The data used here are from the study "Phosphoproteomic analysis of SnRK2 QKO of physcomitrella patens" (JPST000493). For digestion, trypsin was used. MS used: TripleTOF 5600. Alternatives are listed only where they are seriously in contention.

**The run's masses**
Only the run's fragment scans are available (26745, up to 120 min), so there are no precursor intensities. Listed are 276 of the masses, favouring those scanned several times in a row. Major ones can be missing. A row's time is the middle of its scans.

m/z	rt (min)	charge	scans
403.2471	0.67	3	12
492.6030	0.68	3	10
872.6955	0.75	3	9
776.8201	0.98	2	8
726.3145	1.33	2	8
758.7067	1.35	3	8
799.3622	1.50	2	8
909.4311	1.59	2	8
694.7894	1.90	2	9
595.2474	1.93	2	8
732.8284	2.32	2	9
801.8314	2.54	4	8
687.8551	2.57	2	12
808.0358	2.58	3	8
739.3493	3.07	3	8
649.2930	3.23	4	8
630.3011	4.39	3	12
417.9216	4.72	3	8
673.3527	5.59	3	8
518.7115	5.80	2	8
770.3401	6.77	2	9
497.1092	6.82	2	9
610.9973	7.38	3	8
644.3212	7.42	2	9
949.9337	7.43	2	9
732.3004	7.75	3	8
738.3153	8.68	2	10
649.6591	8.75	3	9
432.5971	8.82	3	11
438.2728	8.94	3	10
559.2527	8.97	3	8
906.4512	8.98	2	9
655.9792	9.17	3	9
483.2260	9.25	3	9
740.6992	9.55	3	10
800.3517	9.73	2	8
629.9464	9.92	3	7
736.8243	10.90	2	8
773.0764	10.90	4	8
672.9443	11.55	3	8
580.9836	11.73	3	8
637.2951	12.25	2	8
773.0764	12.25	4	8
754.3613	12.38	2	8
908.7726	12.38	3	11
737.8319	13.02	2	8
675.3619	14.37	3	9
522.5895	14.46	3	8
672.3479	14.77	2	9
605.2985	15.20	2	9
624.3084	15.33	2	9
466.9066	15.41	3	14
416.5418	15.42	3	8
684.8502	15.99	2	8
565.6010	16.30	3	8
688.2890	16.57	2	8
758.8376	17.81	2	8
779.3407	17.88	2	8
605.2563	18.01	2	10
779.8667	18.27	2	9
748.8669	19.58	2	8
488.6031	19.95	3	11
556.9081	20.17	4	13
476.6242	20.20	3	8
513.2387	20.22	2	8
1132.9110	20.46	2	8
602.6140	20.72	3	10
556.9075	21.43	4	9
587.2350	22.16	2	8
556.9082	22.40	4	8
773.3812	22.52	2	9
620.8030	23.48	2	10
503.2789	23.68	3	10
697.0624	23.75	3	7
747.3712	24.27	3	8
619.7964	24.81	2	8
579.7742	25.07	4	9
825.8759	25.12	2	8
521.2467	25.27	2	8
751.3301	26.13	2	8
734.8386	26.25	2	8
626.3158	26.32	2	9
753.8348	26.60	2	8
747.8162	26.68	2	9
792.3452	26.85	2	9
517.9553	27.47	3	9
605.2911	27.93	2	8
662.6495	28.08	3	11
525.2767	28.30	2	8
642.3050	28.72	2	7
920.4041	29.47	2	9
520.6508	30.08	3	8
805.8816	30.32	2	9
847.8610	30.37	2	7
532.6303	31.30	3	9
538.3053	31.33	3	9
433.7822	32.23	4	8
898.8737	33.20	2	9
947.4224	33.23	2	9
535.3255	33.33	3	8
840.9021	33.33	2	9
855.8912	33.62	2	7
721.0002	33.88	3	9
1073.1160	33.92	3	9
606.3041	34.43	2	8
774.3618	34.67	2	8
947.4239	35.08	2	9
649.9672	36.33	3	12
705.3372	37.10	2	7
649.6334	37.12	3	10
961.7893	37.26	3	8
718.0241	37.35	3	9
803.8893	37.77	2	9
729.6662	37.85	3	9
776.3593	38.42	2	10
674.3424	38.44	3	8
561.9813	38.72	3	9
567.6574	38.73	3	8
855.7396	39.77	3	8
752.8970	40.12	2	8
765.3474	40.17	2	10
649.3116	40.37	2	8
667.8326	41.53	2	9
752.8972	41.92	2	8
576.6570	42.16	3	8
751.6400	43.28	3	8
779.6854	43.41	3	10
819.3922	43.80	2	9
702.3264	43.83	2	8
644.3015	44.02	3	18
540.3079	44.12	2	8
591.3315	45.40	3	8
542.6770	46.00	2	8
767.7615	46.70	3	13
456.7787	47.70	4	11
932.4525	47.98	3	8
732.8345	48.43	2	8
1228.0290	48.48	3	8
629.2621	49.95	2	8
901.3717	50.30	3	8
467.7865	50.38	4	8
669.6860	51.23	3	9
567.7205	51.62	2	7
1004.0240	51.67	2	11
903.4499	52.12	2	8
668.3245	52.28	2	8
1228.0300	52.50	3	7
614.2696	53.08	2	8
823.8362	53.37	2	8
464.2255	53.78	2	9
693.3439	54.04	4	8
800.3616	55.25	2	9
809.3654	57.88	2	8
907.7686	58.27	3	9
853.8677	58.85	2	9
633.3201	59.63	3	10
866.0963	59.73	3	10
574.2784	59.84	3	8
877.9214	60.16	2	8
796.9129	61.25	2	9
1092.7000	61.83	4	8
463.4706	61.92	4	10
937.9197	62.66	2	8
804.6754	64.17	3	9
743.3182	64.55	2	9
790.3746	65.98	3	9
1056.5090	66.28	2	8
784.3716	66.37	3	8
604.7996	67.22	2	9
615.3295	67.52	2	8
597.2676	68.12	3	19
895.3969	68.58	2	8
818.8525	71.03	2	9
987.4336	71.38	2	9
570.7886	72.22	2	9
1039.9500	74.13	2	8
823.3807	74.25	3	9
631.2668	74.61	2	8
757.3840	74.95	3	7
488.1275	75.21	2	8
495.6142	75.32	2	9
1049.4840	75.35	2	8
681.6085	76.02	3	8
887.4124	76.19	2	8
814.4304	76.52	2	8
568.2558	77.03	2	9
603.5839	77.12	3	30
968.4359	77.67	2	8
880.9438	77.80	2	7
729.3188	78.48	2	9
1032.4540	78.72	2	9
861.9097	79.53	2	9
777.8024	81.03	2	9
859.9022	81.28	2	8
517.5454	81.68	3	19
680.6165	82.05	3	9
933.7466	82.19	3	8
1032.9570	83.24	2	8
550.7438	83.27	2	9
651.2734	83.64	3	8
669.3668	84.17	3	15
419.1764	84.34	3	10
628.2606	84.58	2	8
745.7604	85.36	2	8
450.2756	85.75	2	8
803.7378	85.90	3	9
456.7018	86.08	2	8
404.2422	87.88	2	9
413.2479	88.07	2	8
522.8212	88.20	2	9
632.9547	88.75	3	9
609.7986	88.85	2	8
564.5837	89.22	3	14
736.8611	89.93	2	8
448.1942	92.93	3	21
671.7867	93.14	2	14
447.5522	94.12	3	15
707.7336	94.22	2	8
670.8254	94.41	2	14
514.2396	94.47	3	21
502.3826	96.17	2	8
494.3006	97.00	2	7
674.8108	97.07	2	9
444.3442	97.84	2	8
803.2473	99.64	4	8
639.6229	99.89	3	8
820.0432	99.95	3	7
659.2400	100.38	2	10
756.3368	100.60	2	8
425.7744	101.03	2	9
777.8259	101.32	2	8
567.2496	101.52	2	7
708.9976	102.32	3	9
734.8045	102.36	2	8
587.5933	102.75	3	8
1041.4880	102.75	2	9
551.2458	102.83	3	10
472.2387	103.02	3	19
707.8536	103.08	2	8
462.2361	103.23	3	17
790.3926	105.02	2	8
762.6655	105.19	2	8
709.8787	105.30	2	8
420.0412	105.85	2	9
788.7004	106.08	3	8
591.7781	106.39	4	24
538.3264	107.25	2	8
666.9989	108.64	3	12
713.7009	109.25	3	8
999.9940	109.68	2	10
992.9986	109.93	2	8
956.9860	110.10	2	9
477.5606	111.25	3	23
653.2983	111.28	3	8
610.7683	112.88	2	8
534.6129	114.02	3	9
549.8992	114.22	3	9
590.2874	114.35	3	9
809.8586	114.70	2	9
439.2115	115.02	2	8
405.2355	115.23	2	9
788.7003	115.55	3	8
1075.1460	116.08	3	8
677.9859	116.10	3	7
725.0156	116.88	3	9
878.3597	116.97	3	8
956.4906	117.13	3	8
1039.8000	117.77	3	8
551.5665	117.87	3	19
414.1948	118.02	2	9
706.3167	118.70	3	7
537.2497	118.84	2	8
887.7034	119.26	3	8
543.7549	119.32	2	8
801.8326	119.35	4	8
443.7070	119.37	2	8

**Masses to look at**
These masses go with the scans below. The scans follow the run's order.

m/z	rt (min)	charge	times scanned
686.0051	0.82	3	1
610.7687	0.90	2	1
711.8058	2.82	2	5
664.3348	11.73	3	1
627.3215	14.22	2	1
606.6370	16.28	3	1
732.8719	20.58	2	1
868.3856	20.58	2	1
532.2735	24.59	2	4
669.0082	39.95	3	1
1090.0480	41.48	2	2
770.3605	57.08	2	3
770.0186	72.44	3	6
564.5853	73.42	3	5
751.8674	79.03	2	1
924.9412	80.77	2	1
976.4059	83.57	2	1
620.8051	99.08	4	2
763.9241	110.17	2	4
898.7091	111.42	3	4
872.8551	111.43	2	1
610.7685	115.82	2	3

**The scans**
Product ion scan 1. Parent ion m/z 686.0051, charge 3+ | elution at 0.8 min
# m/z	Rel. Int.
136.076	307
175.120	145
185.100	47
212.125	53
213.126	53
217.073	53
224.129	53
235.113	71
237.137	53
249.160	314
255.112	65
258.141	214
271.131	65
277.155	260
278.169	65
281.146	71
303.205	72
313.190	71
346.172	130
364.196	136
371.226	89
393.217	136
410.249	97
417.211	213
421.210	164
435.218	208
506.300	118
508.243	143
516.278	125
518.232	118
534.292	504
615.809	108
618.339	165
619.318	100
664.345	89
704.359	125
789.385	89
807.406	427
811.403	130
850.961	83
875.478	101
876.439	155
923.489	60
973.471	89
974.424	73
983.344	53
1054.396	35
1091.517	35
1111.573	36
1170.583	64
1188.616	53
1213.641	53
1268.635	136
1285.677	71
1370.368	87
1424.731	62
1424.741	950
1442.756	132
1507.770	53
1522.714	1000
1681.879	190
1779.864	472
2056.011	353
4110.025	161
Peak assignments: {"175.120": "y1", "807.406": "y7", "974.424": "y8", "1522.714": "y13", "811.403": "y14^2", "1779.864": "y16", "277.155": "b2", "435.218": "b4", "534.292": "b5", "789.385": "y7-18", "876.439": "y8-98", "615.809": "y11-98^2", "664.345": "y12-98^2", "1424.741": "y13-98", "1681.879": "y16-98", "346.172": "b3-18", "417.211": "b4-18", "516.278": "b5-18", "249.160": "a2", "506.300": "a5", "2056.011": "p", "371.226": "int. ISAV", "136.076": "imm Y"}
Rank 1: YISAVPPPTRS[Phospho]PPHVSDR (85%)

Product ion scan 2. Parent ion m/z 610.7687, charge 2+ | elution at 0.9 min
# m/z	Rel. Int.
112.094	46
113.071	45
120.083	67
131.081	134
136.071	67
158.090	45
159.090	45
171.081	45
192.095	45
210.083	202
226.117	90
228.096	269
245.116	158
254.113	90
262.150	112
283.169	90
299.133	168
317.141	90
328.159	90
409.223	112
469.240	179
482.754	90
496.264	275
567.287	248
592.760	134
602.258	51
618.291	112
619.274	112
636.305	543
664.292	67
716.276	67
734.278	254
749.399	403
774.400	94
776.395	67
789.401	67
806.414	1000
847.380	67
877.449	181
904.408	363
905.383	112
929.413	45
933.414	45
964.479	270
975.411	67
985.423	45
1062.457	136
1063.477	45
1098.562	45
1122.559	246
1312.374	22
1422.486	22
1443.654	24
Peak assignments: {"262.150": "y2", "409.223": "y3", "567.287": "y5", "734.278": "y6", "847.380": "y7", "904.408": "y8", "975.411": "y9", "1062.457": "y10", "317.141": "b4", "158.090": "y1-17", "636.305": "y6-98", "716.276": "y6-18", "749.399": "y7-98", "806.414": "y8-98", "877.449": "y9-98", "964.479": "y10-98", "482.754": "y10-98^2", "228.096": "b3-18", "299.133": "b4-18", "469.240": "b6-18", "131.081": "a2", "602.258": "p-17^2", "120.083": "imm F"}
Rank 1: GTSAGLS[Phospho]ASFSR (95%)

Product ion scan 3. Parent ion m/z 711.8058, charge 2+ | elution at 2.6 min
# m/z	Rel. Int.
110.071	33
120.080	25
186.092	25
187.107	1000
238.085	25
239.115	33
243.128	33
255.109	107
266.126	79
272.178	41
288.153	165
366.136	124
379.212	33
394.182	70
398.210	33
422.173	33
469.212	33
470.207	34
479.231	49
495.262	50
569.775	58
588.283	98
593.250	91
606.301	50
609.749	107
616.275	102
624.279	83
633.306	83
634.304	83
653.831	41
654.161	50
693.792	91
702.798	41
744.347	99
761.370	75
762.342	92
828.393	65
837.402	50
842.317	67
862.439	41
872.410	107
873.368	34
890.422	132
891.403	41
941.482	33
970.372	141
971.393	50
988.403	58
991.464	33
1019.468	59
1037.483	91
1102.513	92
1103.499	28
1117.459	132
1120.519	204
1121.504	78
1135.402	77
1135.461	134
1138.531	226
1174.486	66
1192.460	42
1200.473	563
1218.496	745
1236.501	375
Peak assignments: {"187.107": "y2", "288.153": "y3", "828.393": "y7", "941.482": "y8", "988.403": "b8", "1135.461": "b9", "1236.501": "b10", "634.304": "b6-98", "762.342": "b7-98", "842.317": "b7-18", "890.422": "b8-98", "970.372": "b8-18", "1037.483": "b9-98", "1117.459": "b9-18", "1138.531": "b10-98", "1218.496": "b10-18", "569.775": "b10-98^2", "609.749": "b10-18^2", "702.798": "p-18^2", "266.126": "int. HQ", "394.182": "int. HQQ", "110.071": "imm H", "120.080": "imm F"}
Rank 1: EGS[Phospho]QLHQQFTPA (99%)

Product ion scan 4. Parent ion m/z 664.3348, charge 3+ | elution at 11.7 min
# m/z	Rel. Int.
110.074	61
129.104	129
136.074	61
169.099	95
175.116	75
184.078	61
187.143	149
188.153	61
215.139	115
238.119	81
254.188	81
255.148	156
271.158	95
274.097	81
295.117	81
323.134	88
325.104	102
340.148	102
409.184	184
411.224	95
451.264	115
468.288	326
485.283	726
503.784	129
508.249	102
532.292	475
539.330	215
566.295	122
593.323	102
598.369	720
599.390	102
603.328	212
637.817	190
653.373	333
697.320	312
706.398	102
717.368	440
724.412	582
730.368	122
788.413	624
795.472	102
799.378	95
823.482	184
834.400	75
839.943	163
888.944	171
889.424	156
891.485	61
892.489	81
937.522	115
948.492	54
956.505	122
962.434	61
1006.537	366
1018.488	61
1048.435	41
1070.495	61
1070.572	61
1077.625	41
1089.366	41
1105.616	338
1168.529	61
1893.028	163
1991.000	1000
Peak assignments: {"175.116": "y1", "532.292": "y4", "603.328": "y5", "717.368": "y6", "788.413": "y7", "1168.529": "y10", "697.320": "y12^2", "888.944": "y15^2", "215.139": "b2", "485.283": "b4", "598.369": "b5", "823.482": "b7", "937.522": "b8", "637.817": "b11^2", "730.368": "b13^2", "539.330": "y5-64", "653.373": "y6-64", "724.412": "y7-64", "956.505": "y9-98", "839.943": "y15-98^2", "1006.537": "b9-98", "503.784": "b9-98^2", "1105.616": "b10-98", "187.143": "a2", "1991.000": "p", "169.099": "int. AP"}
Rank 1: TLNRIPQNS[Phospho]VANAPM[Oxidation]IR (99%)

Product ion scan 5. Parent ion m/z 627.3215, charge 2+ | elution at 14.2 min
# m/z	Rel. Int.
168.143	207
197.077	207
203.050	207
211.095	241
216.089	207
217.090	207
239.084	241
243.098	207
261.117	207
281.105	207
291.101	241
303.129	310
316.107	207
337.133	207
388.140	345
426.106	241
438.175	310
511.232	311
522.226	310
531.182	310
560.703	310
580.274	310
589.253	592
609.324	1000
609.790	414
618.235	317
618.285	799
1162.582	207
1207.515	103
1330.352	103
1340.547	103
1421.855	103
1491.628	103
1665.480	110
Peak assignments: no ion series assigned
Rank 1: unknown

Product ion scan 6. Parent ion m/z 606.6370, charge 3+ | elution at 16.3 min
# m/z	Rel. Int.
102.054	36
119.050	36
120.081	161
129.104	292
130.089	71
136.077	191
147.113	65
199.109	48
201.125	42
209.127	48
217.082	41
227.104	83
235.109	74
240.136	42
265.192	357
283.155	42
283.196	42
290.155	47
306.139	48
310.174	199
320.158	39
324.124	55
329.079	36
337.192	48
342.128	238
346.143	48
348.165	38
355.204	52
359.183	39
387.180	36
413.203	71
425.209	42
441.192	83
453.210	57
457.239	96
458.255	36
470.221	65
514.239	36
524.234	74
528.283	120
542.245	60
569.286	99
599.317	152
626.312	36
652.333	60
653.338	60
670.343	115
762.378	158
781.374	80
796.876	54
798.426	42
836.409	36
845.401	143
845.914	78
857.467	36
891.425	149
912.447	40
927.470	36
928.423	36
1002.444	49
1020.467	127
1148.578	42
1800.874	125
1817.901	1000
Peak assignments: {"147.113": "y1", "310.174": "y2", "457.239": "y3", "528.283": "y4", "599.317": "y5", "762.378": "y6", "891.425": "y7", "1020.467": "y8", "1148.578": "y9", "796.876": "y13^2", "845.401": "y14^2", "355.204": "b3", "470.221": "b4", "569.286": "b5", "670.343": "b6", "798.426": "b7", "927.470": "b8", "836.409": "b14^2", "1002.444": "y8-18", "209.127": "b2-17", "337.192": "b3-18", "227.104": "b4-17^2", "652.333": "b6-18", "1817.901": "p", "342.128": "int. PED", "453.210": "int. YAAF", "542.245": "int. PEDVT", "102.054": "imm E", "120.081": "imm F", "136.077": "imm Y"}
Rank 1: KPEDVTKEEYAAFYK (99%)

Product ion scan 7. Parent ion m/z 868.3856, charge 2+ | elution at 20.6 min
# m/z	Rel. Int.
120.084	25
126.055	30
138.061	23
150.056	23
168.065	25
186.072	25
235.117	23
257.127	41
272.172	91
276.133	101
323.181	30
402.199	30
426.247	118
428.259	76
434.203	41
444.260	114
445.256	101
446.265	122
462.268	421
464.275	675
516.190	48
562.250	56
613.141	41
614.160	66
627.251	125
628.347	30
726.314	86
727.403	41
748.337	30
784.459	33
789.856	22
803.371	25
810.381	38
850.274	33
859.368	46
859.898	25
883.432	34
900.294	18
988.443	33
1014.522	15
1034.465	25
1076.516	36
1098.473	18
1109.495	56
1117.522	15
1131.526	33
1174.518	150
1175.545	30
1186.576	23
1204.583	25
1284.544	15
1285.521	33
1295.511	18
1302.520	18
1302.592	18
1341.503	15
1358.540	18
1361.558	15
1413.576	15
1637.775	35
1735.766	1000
Peak assignments: {"272.172": "y2", "627.251": "y5", "726.314": "y6", "988.443": "y8", "1174.518": "y10", "1302.592": "y11", "434.203": "b4", "748.337": "b7", "628.347": "y6-98", "727.403": "y7-98", "1076.516": "y10-98", "1204.583": "y11-98", "1284.544": "y11-18", "1285.521": "y11-17", "859.368": "p-18^2", "1735.766": "p", "120.084": "imm F"}
Rank 1: SAFQQGEYVVTSS[Phospho]PR (80%); or SAFQQGEYVVTS[Phospho]SPR (10%); or SAFQQGEYVVT[Phospho]SSPR (5%)
The peaks do not settle the modification site.

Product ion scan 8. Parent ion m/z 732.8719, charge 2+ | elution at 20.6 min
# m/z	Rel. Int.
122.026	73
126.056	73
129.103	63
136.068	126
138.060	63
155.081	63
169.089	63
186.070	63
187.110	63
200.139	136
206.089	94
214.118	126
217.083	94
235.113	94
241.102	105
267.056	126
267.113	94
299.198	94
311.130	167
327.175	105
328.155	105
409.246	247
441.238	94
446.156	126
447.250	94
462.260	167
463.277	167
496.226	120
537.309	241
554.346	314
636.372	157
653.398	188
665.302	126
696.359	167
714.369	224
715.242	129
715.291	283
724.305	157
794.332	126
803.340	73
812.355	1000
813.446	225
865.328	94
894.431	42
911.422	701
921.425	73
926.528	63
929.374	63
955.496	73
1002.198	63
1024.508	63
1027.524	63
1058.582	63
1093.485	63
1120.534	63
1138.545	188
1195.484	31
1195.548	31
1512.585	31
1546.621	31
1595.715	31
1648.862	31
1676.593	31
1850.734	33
Peak assignments: {"447.250": "y5", "715.291": "y7", "812.355": "y8", "911.422": "y9", "1024.508": "y10", "1138.545": "y11", "214.118": "b3", "441.238": "b5", "653.398": "b7", "129.103": "y1-18", "200.139": "y2-18", "714.369": "y8-98", "794.332": "y8-18", "813.446": "y9-98", "926.528": "y10-98", "1120.534": "y11-18", "537.309": "b6-17", "636.372": "b7-17"}
Rank 1: AAALNIVPTS[Phospho]TGAAK (70%); or AAALNIVPT[Phospho]STGAAK (10%); or AAALNIVPTST[Phospho]GAAK (5%)
The peaks do not settle the modification site.

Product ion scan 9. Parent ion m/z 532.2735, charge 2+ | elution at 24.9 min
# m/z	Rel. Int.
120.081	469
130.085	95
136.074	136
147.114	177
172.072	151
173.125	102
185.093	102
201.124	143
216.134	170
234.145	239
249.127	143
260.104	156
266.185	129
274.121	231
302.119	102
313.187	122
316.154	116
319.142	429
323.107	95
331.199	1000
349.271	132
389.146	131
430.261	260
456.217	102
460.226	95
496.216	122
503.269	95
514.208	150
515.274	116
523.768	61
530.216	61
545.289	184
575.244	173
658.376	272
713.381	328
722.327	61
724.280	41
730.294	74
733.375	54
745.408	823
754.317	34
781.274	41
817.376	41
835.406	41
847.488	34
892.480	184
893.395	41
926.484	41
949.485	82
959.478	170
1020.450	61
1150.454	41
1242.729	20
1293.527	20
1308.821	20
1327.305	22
Peak assignments: {"147.114": "y1", "234.145": "y2", "331.199": "y3", "430.261": "y4", "545.289": "y5", "658.376": "y6", "745.408": "y7", "892.480": "y8", "949.485": "y9", "172.072": "b2", "319.142": "b3", "130.085": "y1-17", "216.134": "y2-18", "313.187": "y3-18", "302.119": "b3-17", "389.146": "b4-17", "523.768": "p-17^2", "185.093": "int. PS", "201.124": "int. SL", "120.081": "imm F"}
Rank 1: NGFSLDVPSK (99%)

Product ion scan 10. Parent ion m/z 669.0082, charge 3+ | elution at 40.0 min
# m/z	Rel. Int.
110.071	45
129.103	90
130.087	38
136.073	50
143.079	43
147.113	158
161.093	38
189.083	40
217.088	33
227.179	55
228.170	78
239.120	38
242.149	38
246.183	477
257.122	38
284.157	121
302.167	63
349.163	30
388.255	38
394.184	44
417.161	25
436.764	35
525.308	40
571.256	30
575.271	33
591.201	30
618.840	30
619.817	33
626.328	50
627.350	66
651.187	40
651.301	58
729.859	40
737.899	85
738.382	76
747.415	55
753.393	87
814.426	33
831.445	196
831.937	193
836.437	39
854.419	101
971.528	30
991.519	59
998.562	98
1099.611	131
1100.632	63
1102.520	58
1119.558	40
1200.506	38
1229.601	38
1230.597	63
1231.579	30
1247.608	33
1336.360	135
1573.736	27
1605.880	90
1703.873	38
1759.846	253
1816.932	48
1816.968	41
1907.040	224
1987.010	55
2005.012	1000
Peak assignments: {"147.113": "y1", "246.183": "y2", "436.764": "y7^2", "1703.873": "y14", "1816.932": "y15", "189.083": "b2", "302.167": "b3", "1759.846": "b15", "129.103": "y1-18", "130.087": "y1-17", "228.170": "y2-18", "998.562": "y9-98", "1099.611": "y10-98", "618.840": "y11-98^2", "1573.736": "y13-17", "1605.880": "y14-98", "284.157": "b3-18", "525.308": "b5-18", "831.445": "b15-98^2", "161.093": "a2", "2005.012": "p", "394.184": "int. QQH", "110.071": "imm H"}
Rank 1: TSILQQHTGS[Phospho]LRELDVK (95%); or TSILQQHT[Phospho]GSLRELDVK (5%)
The peaks do not settle the modification site.

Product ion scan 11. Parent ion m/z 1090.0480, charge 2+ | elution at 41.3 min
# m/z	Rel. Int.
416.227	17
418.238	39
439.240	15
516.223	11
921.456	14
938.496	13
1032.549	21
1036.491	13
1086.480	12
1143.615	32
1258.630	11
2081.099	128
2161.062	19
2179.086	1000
Peak assignments: {"1143.615": "y12", "1258.630": "y13", "921.456": "b8", "1036.491": "b9", "439.240": "b4-98", "938.496": "b9-98", "2179.086": "p"}
Rank 1: RVNS[Phospho]ASLIDINSGTGATAVPR (50%); or RVNSAS[Phospho]LIDINSGTGATAVPR (10%)
The peaks do not settle the modification site.

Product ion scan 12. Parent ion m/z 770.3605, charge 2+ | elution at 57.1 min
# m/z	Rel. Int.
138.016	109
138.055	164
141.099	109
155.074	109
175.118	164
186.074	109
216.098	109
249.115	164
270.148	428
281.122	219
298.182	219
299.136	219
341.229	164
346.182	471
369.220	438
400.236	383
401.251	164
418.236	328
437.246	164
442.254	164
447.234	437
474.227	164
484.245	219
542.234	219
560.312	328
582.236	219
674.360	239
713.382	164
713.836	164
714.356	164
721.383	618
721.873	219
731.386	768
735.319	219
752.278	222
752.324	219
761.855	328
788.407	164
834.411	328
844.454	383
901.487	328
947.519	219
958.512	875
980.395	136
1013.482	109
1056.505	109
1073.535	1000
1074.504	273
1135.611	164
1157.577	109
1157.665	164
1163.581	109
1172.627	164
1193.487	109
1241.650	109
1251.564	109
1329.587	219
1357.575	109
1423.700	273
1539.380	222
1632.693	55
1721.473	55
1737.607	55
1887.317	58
Peak assignments: {"175.118": "y1", "346.182": "y3", "447.234": "y4", "560.312": "y5", "674.360": "y6", "731.386": "y7", "844.454": "y8", "901.487": "y9", "958.512": "y10", "1073.535": "y11", "980.395": "b10", "1251.564": "b13", "713.382": "y7-18", "714.356": "y7-17", "1056.505": "y11-17", "270.148": "b3-98", "369.220": "b4-98", "484.245": "b5-98", "721.383": "p-98^2", "761.855": "p-17^2"}
Rank 1: SLS[Phospho]VDGGLGNLTGNR (50%); or S[Phospho]LSVDGGLGNLTGNR (45%)
The peaks do not settle the modification site.

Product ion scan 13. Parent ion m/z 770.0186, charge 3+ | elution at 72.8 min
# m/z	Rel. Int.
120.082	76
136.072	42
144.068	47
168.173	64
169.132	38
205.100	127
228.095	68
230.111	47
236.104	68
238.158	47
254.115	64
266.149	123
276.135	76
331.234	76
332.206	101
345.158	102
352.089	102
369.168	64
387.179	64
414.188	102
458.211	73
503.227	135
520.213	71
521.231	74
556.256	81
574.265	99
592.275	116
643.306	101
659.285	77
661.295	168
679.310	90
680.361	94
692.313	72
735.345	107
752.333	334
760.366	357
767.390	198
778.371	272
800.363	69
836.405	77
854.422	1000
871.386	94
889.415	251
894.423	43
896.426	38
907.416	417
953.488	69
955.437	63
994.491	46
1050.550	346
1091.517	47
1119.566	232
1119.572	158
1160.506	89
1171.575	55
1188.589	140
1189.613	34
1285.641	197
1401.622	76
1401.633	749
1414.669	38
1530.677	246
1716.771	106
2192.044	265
Peak assignments: {"331.234": "y3", "680.361": "y6", "767.390": "y7", "854.422": "y8", "953.488": "y9", "1050.550": "y10", "1401.633": "y13", "1530.677": "y14", "1716.771": "y16", "894.423": "y17^2", "205.100": "b2", "276.135": "b3", "521.231": "b6", "592.275": "b7", "679.310": "b8", "778.371": "b9", "907.416": "b10", "1091.517": "b12", "836.405": "y8-18", "1119.566": "y11-98", "692.313": "y13-18^2", "345.158": "b4-18", "503.227": "b6-18", "574.265": "b7-18", "661.295": "b8-18", "760.366": "b9-18", "889.415": "b10-18", "1160.506": "b13-98", "352.089": "int. PSS[Phospho]", "120.082": "imm F"}
Rank 1: FGASSAASVEPSS[Phospho]PVSSYADALK (95%)

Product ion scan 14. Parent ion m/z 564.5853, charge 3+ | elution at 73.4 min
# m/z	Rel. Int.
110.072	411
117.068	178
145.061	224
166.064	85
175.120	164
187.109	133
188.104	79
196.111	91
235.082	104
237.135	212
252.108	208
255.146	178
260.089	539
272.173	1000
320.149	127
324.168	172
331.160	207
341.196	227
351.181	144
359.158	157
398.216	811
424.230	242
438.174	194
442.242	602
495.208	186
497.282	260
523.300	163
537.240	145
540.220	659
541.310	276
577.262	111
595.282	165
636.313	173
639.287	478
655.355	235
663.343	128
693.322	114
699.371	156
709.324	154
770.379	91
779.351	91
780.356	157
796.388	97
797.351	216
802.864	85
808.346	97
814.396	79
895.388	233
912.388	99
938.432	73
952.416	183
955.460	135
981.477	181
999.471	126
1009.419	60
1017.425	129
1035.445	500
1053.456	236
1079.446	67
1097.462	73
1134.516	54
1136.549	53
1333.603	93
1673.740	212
Peak assignments: {"175.120": "y1", "272.173": "y2", "540.220": "y4", "639.287": "y5", "320.149": "y5^2", "797.351": "y7", "912.388": "y8", "1097.462": "y10", "1333.603": "y12", "802.864": "y15^2", "145.061": "b2", "260.089": "b3", "359.158": "b4", "595.282": "b6", "709.324": "b7", "780.356": "b8", "895.388": "b9", "952.416": "b10", "1053.456": "b11", "255.146": "y2-17", "341.196": "y3-98", "442.242": "y4-98", "541.310": "y5-98", "699.371": "y7-98", "779.351": "y7-18", "814.396": "y8-98", "999.471": "y10-98", "1079.446": "y10-18", "1136.549": "y11-98", "577.262": "b6-18", "1035.445": "b11-18", "1134.516": "b12-18", "331.160": "a4", "237.135": "int. VH", "252.108": "int. HN", "351.181": "int. VHN", "438.174": "int. HNAD", "110.072": "imm H"}
Rank 1: SGDVVHNADGTVTS[Phospho]PR (99%)

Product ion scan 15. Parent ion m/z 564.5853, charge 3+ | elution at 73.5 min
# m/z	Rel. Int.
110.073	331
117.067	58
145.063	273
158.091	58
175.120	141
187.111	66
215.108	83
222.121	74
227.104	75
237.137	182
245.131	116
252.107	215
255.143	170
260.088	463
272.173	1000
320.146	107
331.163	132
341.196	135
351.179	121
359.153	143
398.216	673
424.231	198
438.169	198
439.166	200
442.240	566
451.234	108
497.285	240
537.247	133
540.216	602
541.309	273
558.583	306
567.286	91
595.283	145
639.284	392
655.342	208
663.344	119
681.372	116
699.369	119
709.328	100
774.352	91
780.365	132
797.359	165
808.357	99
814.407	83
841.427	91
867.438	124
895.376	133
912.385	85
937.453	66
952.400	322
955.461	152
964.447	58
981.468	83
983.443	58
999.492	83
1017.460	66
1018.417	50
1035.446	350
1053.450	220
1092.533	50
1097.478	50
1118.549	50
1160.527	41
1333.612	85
The same precursor as scan 14 and at about the same time. The peaks in common include scan 14's y2, y4, y5, y5^2, y7, y8, y10 and y12.
Peak assignments: {"175.120": "y1", "272.173": "y2", "439.166": "y3", "540.216": "y4", "639.284": "y5", "320.146": "y5^2", "797.359": "y7", "912.385": "y8", "1097.478": "y10", "1333.612": "y12", "774.352": "y14^2", "145.063": "b2", "260.088": "b3", "359.153": "b4", "595.283": "b6", "709.328": "b7", "780.365": "b8", "895.376": "b9", "952.400": "b10", "1053.450": "b11", "158.091": "y1-17", "255.143": "y2-17", "341.196": "y3-98", "442.240": "y4-98", "541.309": "y5-98", "699.369": "y7-98", "814.407": "y8-98", "999.492": "y10-98", "1035.446": "b11-18", "117.067": "a2", "331.163": "a4", "567.286": "a6", "558.583": "p-18^3", "237.137": "int. VH", "252.107": "int. HN", "351.179": "int. VHN", "451.234": "int. DVVH", "110.073": "imm H"}
Rank 1: SGDVVHNADGTVTS[Phospho]PR (99%)

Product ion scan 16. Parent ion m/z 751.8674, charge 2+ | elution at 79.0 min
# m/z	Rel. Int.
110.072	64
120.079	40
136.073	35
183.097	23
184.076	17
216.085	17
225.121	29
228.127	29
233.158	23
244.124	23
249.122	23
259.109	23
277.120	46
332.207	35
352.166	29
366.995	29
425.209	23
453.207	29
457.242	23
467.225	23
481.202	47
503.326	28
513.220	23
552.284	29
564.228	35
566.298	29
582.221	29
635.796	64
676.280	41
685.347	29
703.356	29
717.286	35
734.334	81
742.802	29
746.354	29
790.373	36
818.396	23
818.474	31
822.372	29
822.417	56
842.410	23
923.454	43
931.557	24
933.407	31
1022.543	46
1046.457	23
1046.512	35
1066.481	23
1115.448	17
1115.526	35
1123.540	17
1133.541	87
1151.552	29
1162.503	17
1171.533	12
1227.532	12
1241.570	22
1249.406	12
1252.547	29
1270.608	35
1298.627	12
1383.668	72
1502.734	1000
Peak assignments: {"457.242": "y4", "685.347": "y6", "822.417": "y7", "923.454": "y8", "1022.543": "y9", "1151.552": "y10", "1298.627": "y11", "352.166": "b3", "481.202": "b4", "818.396": "b7", "933.407": "b8", "1046.512": "b9", "1133.541": "b10", "1270.608": "b11", "635.796": "b11^2", "1383.668": "b12", "1115.526": "b10-18", "1502.734": "p", "453.207": "int. VTHD", "467.225": "int. EVTH", "110.072": "imm H", "120.079": "imm F"}
Rank 1: GFFEVTHDISHLT (99%)

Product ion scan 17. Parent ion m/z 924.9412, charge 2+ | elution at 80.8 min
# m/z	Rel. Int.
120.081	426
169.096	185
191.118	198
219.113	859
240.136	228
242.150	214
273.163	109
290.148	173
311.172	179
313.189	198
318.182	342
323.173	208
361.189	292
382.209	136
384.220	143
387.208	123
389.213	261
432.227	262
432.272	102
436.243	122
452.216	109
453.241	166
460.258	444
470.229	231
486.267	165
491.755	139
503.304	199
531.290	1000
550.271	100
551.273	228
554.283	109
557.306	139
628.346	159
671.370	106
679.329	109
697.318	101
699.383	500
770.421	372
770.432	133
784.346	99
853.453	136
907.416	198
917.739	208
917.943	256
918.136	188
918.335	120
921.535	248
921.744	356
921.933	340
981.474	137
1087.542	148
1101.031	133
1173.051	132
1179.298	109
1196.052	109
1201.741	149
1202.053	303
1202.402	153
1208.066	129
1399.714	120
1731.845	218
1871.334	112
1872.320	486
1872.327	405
Peak assignments: no ion series assigned
Rank 1: unknown

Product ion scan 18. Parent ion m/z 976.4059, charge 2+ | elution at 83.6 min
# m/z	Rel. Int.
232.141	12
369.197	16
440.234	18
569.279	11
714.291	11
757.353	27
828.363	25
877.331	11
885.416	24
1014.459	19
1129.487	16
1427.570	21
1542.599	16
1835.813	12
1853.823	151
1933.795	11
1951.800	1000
Peak assignments: {"232.141": "y2", "369.197": "y3", "440.234": "y4", "569.279": "y5", "757.353": "y7", "885.416": "y9", "1014.459": "y10", "1129.487": "y11", "877.331": "y17^2", "1427.570": "y15-98", "714.291": "y15-98^2", "1542.599": "y16-98", "1951.800": "p"}
Rank 1: VVIDGGS[Phospho]DDEGASTEAHGR (99%)

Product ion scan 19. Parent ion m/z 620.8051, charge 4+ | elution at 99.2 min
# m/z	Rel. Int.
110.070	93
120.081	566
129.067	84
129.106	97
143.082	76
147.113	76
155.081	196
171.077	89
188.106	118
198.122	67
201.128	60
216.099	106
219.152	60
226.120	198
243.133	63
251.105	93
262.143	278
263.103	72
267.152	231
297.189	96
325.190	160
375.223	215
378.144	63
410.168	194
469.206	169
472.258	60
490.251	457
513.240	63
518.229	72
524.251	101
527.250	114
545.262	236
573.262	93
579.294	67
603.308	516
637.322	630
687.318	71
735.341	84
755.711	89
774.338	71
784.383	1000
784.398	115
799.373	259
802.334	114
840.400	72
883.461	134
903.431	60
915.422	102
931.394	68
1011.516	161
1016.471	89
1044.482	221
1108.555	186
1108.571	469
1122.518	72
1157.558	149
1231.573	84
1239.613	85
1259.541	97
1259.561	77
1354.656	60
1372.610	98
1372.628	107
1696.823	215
Peak assignments: {"147.113": "y1", "262.143": "y2", "375.223": "y3", "490.251": "y4", "637.322": "y5", "784.383": "y6", "883.461": "y7", "1011.516": "y9", "1108.571": "y10", "755.711": "y19^3", "216.099": "b2", "573.262": "b5", "1259.561": "b10", "1372.628": "b11", "735.341": "b12^2", "799.373": "b14^2", "1696.823": "b15", "840.400": "b15-17^2", "1044.482": "b18-18^2", "188.106": "a2", "545.262": "a5", "129.067": "int. GA", "155.081": "int. PG", "226.120": "int. PGA", "243.133": "int. LE", "263.103": "int. FD", "325.190": "int. PGAV", "472.258": "int. PGAVF", "524.251": "int. KEEH", "110.070": "imm H", "120.081": "imm F"}
Rank 1: NTLEDYKEEHIPGAVFFDLDK (99%)

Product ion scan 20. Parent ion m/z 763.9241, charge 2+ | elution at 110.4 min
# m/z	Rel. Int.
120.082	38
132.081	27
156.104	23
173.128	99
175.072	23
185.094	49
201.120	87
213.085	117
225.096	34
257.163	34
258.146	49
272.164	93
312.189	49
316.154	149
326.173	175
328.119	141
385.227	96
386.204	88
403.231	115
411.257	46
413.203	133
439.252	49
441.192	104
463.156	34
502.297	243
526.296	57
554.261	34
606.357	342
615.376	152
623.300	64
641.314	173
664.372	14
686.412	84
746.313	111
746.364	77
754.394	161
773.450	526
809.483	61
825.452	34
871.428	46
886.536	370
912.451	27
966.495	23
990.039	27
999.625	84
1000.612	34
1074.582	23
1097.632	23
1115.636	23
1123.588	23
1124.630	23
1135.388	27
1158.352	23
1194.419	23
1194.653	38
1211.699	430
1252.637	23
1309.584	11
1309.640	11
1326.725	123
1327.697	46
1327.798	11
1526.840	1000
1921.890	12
Peak assignments: {"403.231": "y3", "502.297": "y4", "615.376": "y5", "686.412": "y6", "773.450": "y7", "886.536": "y8", "999.625": "y9", "1211.699": "y11", "606.357": "y11^2", "1326.725": "y12", "201.120": "b2", "316.154": "b3", "413.203": "b4", "641.314": "b6", "754.394": "b7", "912.451": "b9", "1124.630": "b11", "257.163": "y2-18", "258.146": "y2-17", "386.204": "y3-17", "1097.632": "y10-17", "1194.653": "y11-17", "623.300": "b6-18", "173.128": "a2", "1526.840": "p", "185.094": "int. DP-28", "213.085": "int. DP", "326.173": "int. IDP", "439.252": "int. PDIL"}
Rank 1: SIDPDILSAIVQQK (99%)

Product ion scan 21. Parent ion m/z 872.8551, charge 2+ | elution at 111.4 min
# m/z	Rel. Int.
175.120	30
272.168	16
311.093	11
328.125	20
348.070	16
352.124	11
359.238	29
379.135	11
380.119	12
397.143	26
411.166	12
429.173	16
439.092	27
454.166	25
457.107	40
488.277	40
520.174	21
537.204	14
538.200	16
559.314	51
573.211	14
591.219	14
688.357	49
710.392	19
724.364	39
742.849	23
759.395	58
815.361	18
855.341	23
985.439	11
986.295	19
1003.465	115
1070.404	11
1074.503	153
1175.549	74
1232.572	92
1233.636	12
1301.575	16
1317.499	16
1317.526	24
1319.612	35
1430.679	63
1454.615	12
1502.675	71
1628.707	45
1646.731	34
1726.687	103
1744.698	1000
Peak assignments: {"175.120": "y1", "359.238": "y3", "488.277": "y4", "559.314": "y5", "688.357": "y6", "759.395": "y7", "1003.465": "y9", "1074.503": "y10", "1175.549": "y11", "1232.572": "y12", "1319.612": "y13", "986.295": "b10", "1301.575": "y13-18", "1502.675": "y15-98", "328.125": "b4-98", "1744.698": "p"}
Rank 1: GSS[Phospho]NSGTAEDAEAEAIR (70%); or GS[Phospho]SNSGTAEDAEAEAIR (20%); or GSSNS[Phospho]GTAEDAEAEAIR (10%)
The peaks do not settle the modification site.

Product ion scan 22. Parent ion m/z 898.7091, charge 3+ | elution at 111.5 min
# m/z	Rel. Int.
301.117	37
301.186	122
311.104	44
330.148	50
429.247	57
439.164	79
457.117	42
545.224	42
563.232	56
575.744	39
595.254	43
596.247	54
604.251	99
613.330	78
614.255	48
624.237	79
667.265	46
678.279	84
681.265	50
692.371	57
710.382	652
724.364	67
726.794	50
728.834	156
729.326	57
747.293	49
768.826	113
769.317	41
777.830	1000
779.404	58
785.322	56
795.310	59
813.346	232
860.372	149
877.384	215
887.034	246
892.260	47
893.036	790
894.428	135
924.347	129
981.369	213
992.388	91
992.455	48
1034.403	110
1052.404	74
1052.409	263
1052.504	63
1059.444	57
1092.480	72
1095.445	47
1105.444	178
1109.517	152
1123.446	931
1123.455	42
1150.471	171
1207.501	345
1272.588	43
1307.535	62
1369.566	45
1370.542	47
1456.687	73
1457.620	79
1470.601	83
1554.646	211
Peak assignments: no ion series assigned
Rank 1: unassigned

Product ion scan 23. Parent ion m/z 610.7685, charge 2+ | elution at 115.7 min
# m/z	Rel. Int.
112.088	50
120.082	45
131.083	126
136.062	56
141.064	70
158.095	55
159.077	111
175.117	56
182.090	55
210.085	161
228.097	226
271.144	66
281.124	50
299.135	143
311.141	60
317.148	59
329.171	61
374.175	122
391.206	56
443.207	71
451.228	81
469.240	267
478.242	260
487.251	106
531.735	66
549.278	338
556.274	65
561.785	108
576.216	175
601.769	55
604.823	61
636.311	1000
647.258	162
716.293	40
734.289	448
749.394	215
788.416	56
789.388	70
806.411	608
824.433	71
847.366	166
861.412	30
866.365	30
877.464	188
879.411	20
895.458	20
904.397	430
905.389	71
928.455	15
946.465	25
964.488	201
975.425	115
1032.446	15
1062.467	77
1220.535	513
The same precursor as scan 2, but 115 min later. A modification may sit on another residue here, which would move the fragments between the two sites. The peaks in common include that scan's b4, y6, y7, y8, y9 and y10.
Peak assignments: {"175.117": "y1", "576.216": "y4", "647.258": "y5", "734.289": "y6", "847.366": "y7", "904.397": "y8", "975.425": "y9", "1062.467": "y10", "531.735": "y10^2", "159.077": "b2", "317.148": "b4", "487.251": "b6", "879.411": "b10", "158.095": "y1-17", "391.206": "y3-98", "478.242": "y4-98", "549.278": "y5-98", "636.311": "y6-98", "749.394": "y7-98", "806.411": "y8-98", "877.464": "y9-98", "964.488": "y10-98", "141.064": "b2-18", "228.097": "b3-18", "299.135": "b4-18", "469.240": "b6-18", "556.274": "b7-18", "861.412": "b10-18", "131.083": "a2", "561.785": "p-98^2", "601.769": "p-18^2", "1220.535": "p", "112.088": "imm R-17", "120.082": "imm F"}
Rank 1: GTSAGLSASFS[Phospho]R (90%); or GTSAGLSAS[Phospho]FSR (5%)
The peaks do not settle the modification site.

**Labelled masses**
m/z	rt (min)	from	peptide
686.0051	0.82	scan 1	YISAVPPPTRS[Phospho]PPHVSDR
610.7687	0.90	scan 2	GTSAGLS[Phospho]ASFSR
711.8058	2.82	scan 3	EGS[Phospho]QLHQQFTPA
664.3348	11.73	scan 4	TLNRIPQNS[Phospho]VANAPM[Oxidation]IR
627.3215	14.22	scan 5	no label
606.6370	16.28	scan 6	KPEDVTKEEYAAFYK
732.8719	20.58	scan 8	AAALNIVPTS[Phospho]TGAAK (site uncertain)
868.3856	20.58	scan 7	SAFQQGEYVVTSS[Phospho]PR (site uncertain)
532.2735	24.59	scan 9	NGFSLDVPSK
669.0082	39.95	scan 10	TSILQQHTGS[Phospho]LRELDVK (site uncertain)
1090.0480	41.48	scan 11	RVNS[Phospho]ASLIDINSGTGATAVPR (only a guess)
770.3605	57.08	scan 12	SLS[Phospho]VDGGLGNLTGNR (site uncertain)
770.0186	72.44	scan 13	FGASSAASVEPSS[Phospho]PVSSYADALK
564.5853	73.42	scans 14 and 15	SGDVVHNADGTVTS[Phospho]PR
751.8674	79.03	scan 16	GFFEVTHDISHLT
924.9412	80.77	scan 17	no label
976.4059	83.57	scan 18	VVIDGGS[Phospho]DDEGASTEAHGR
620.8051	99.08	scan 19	NTLEDYKEEHIPGAVFFDLDK
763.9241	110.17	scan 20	SIDPDILSAIVQQK
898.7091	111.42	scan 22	no label
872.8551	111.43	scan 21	GSS[Phospho]NSGTAEDAEAEAIR (site uncertain)
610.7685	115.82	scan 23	GTSAGLSASFS[Phospho]R (site uncertain)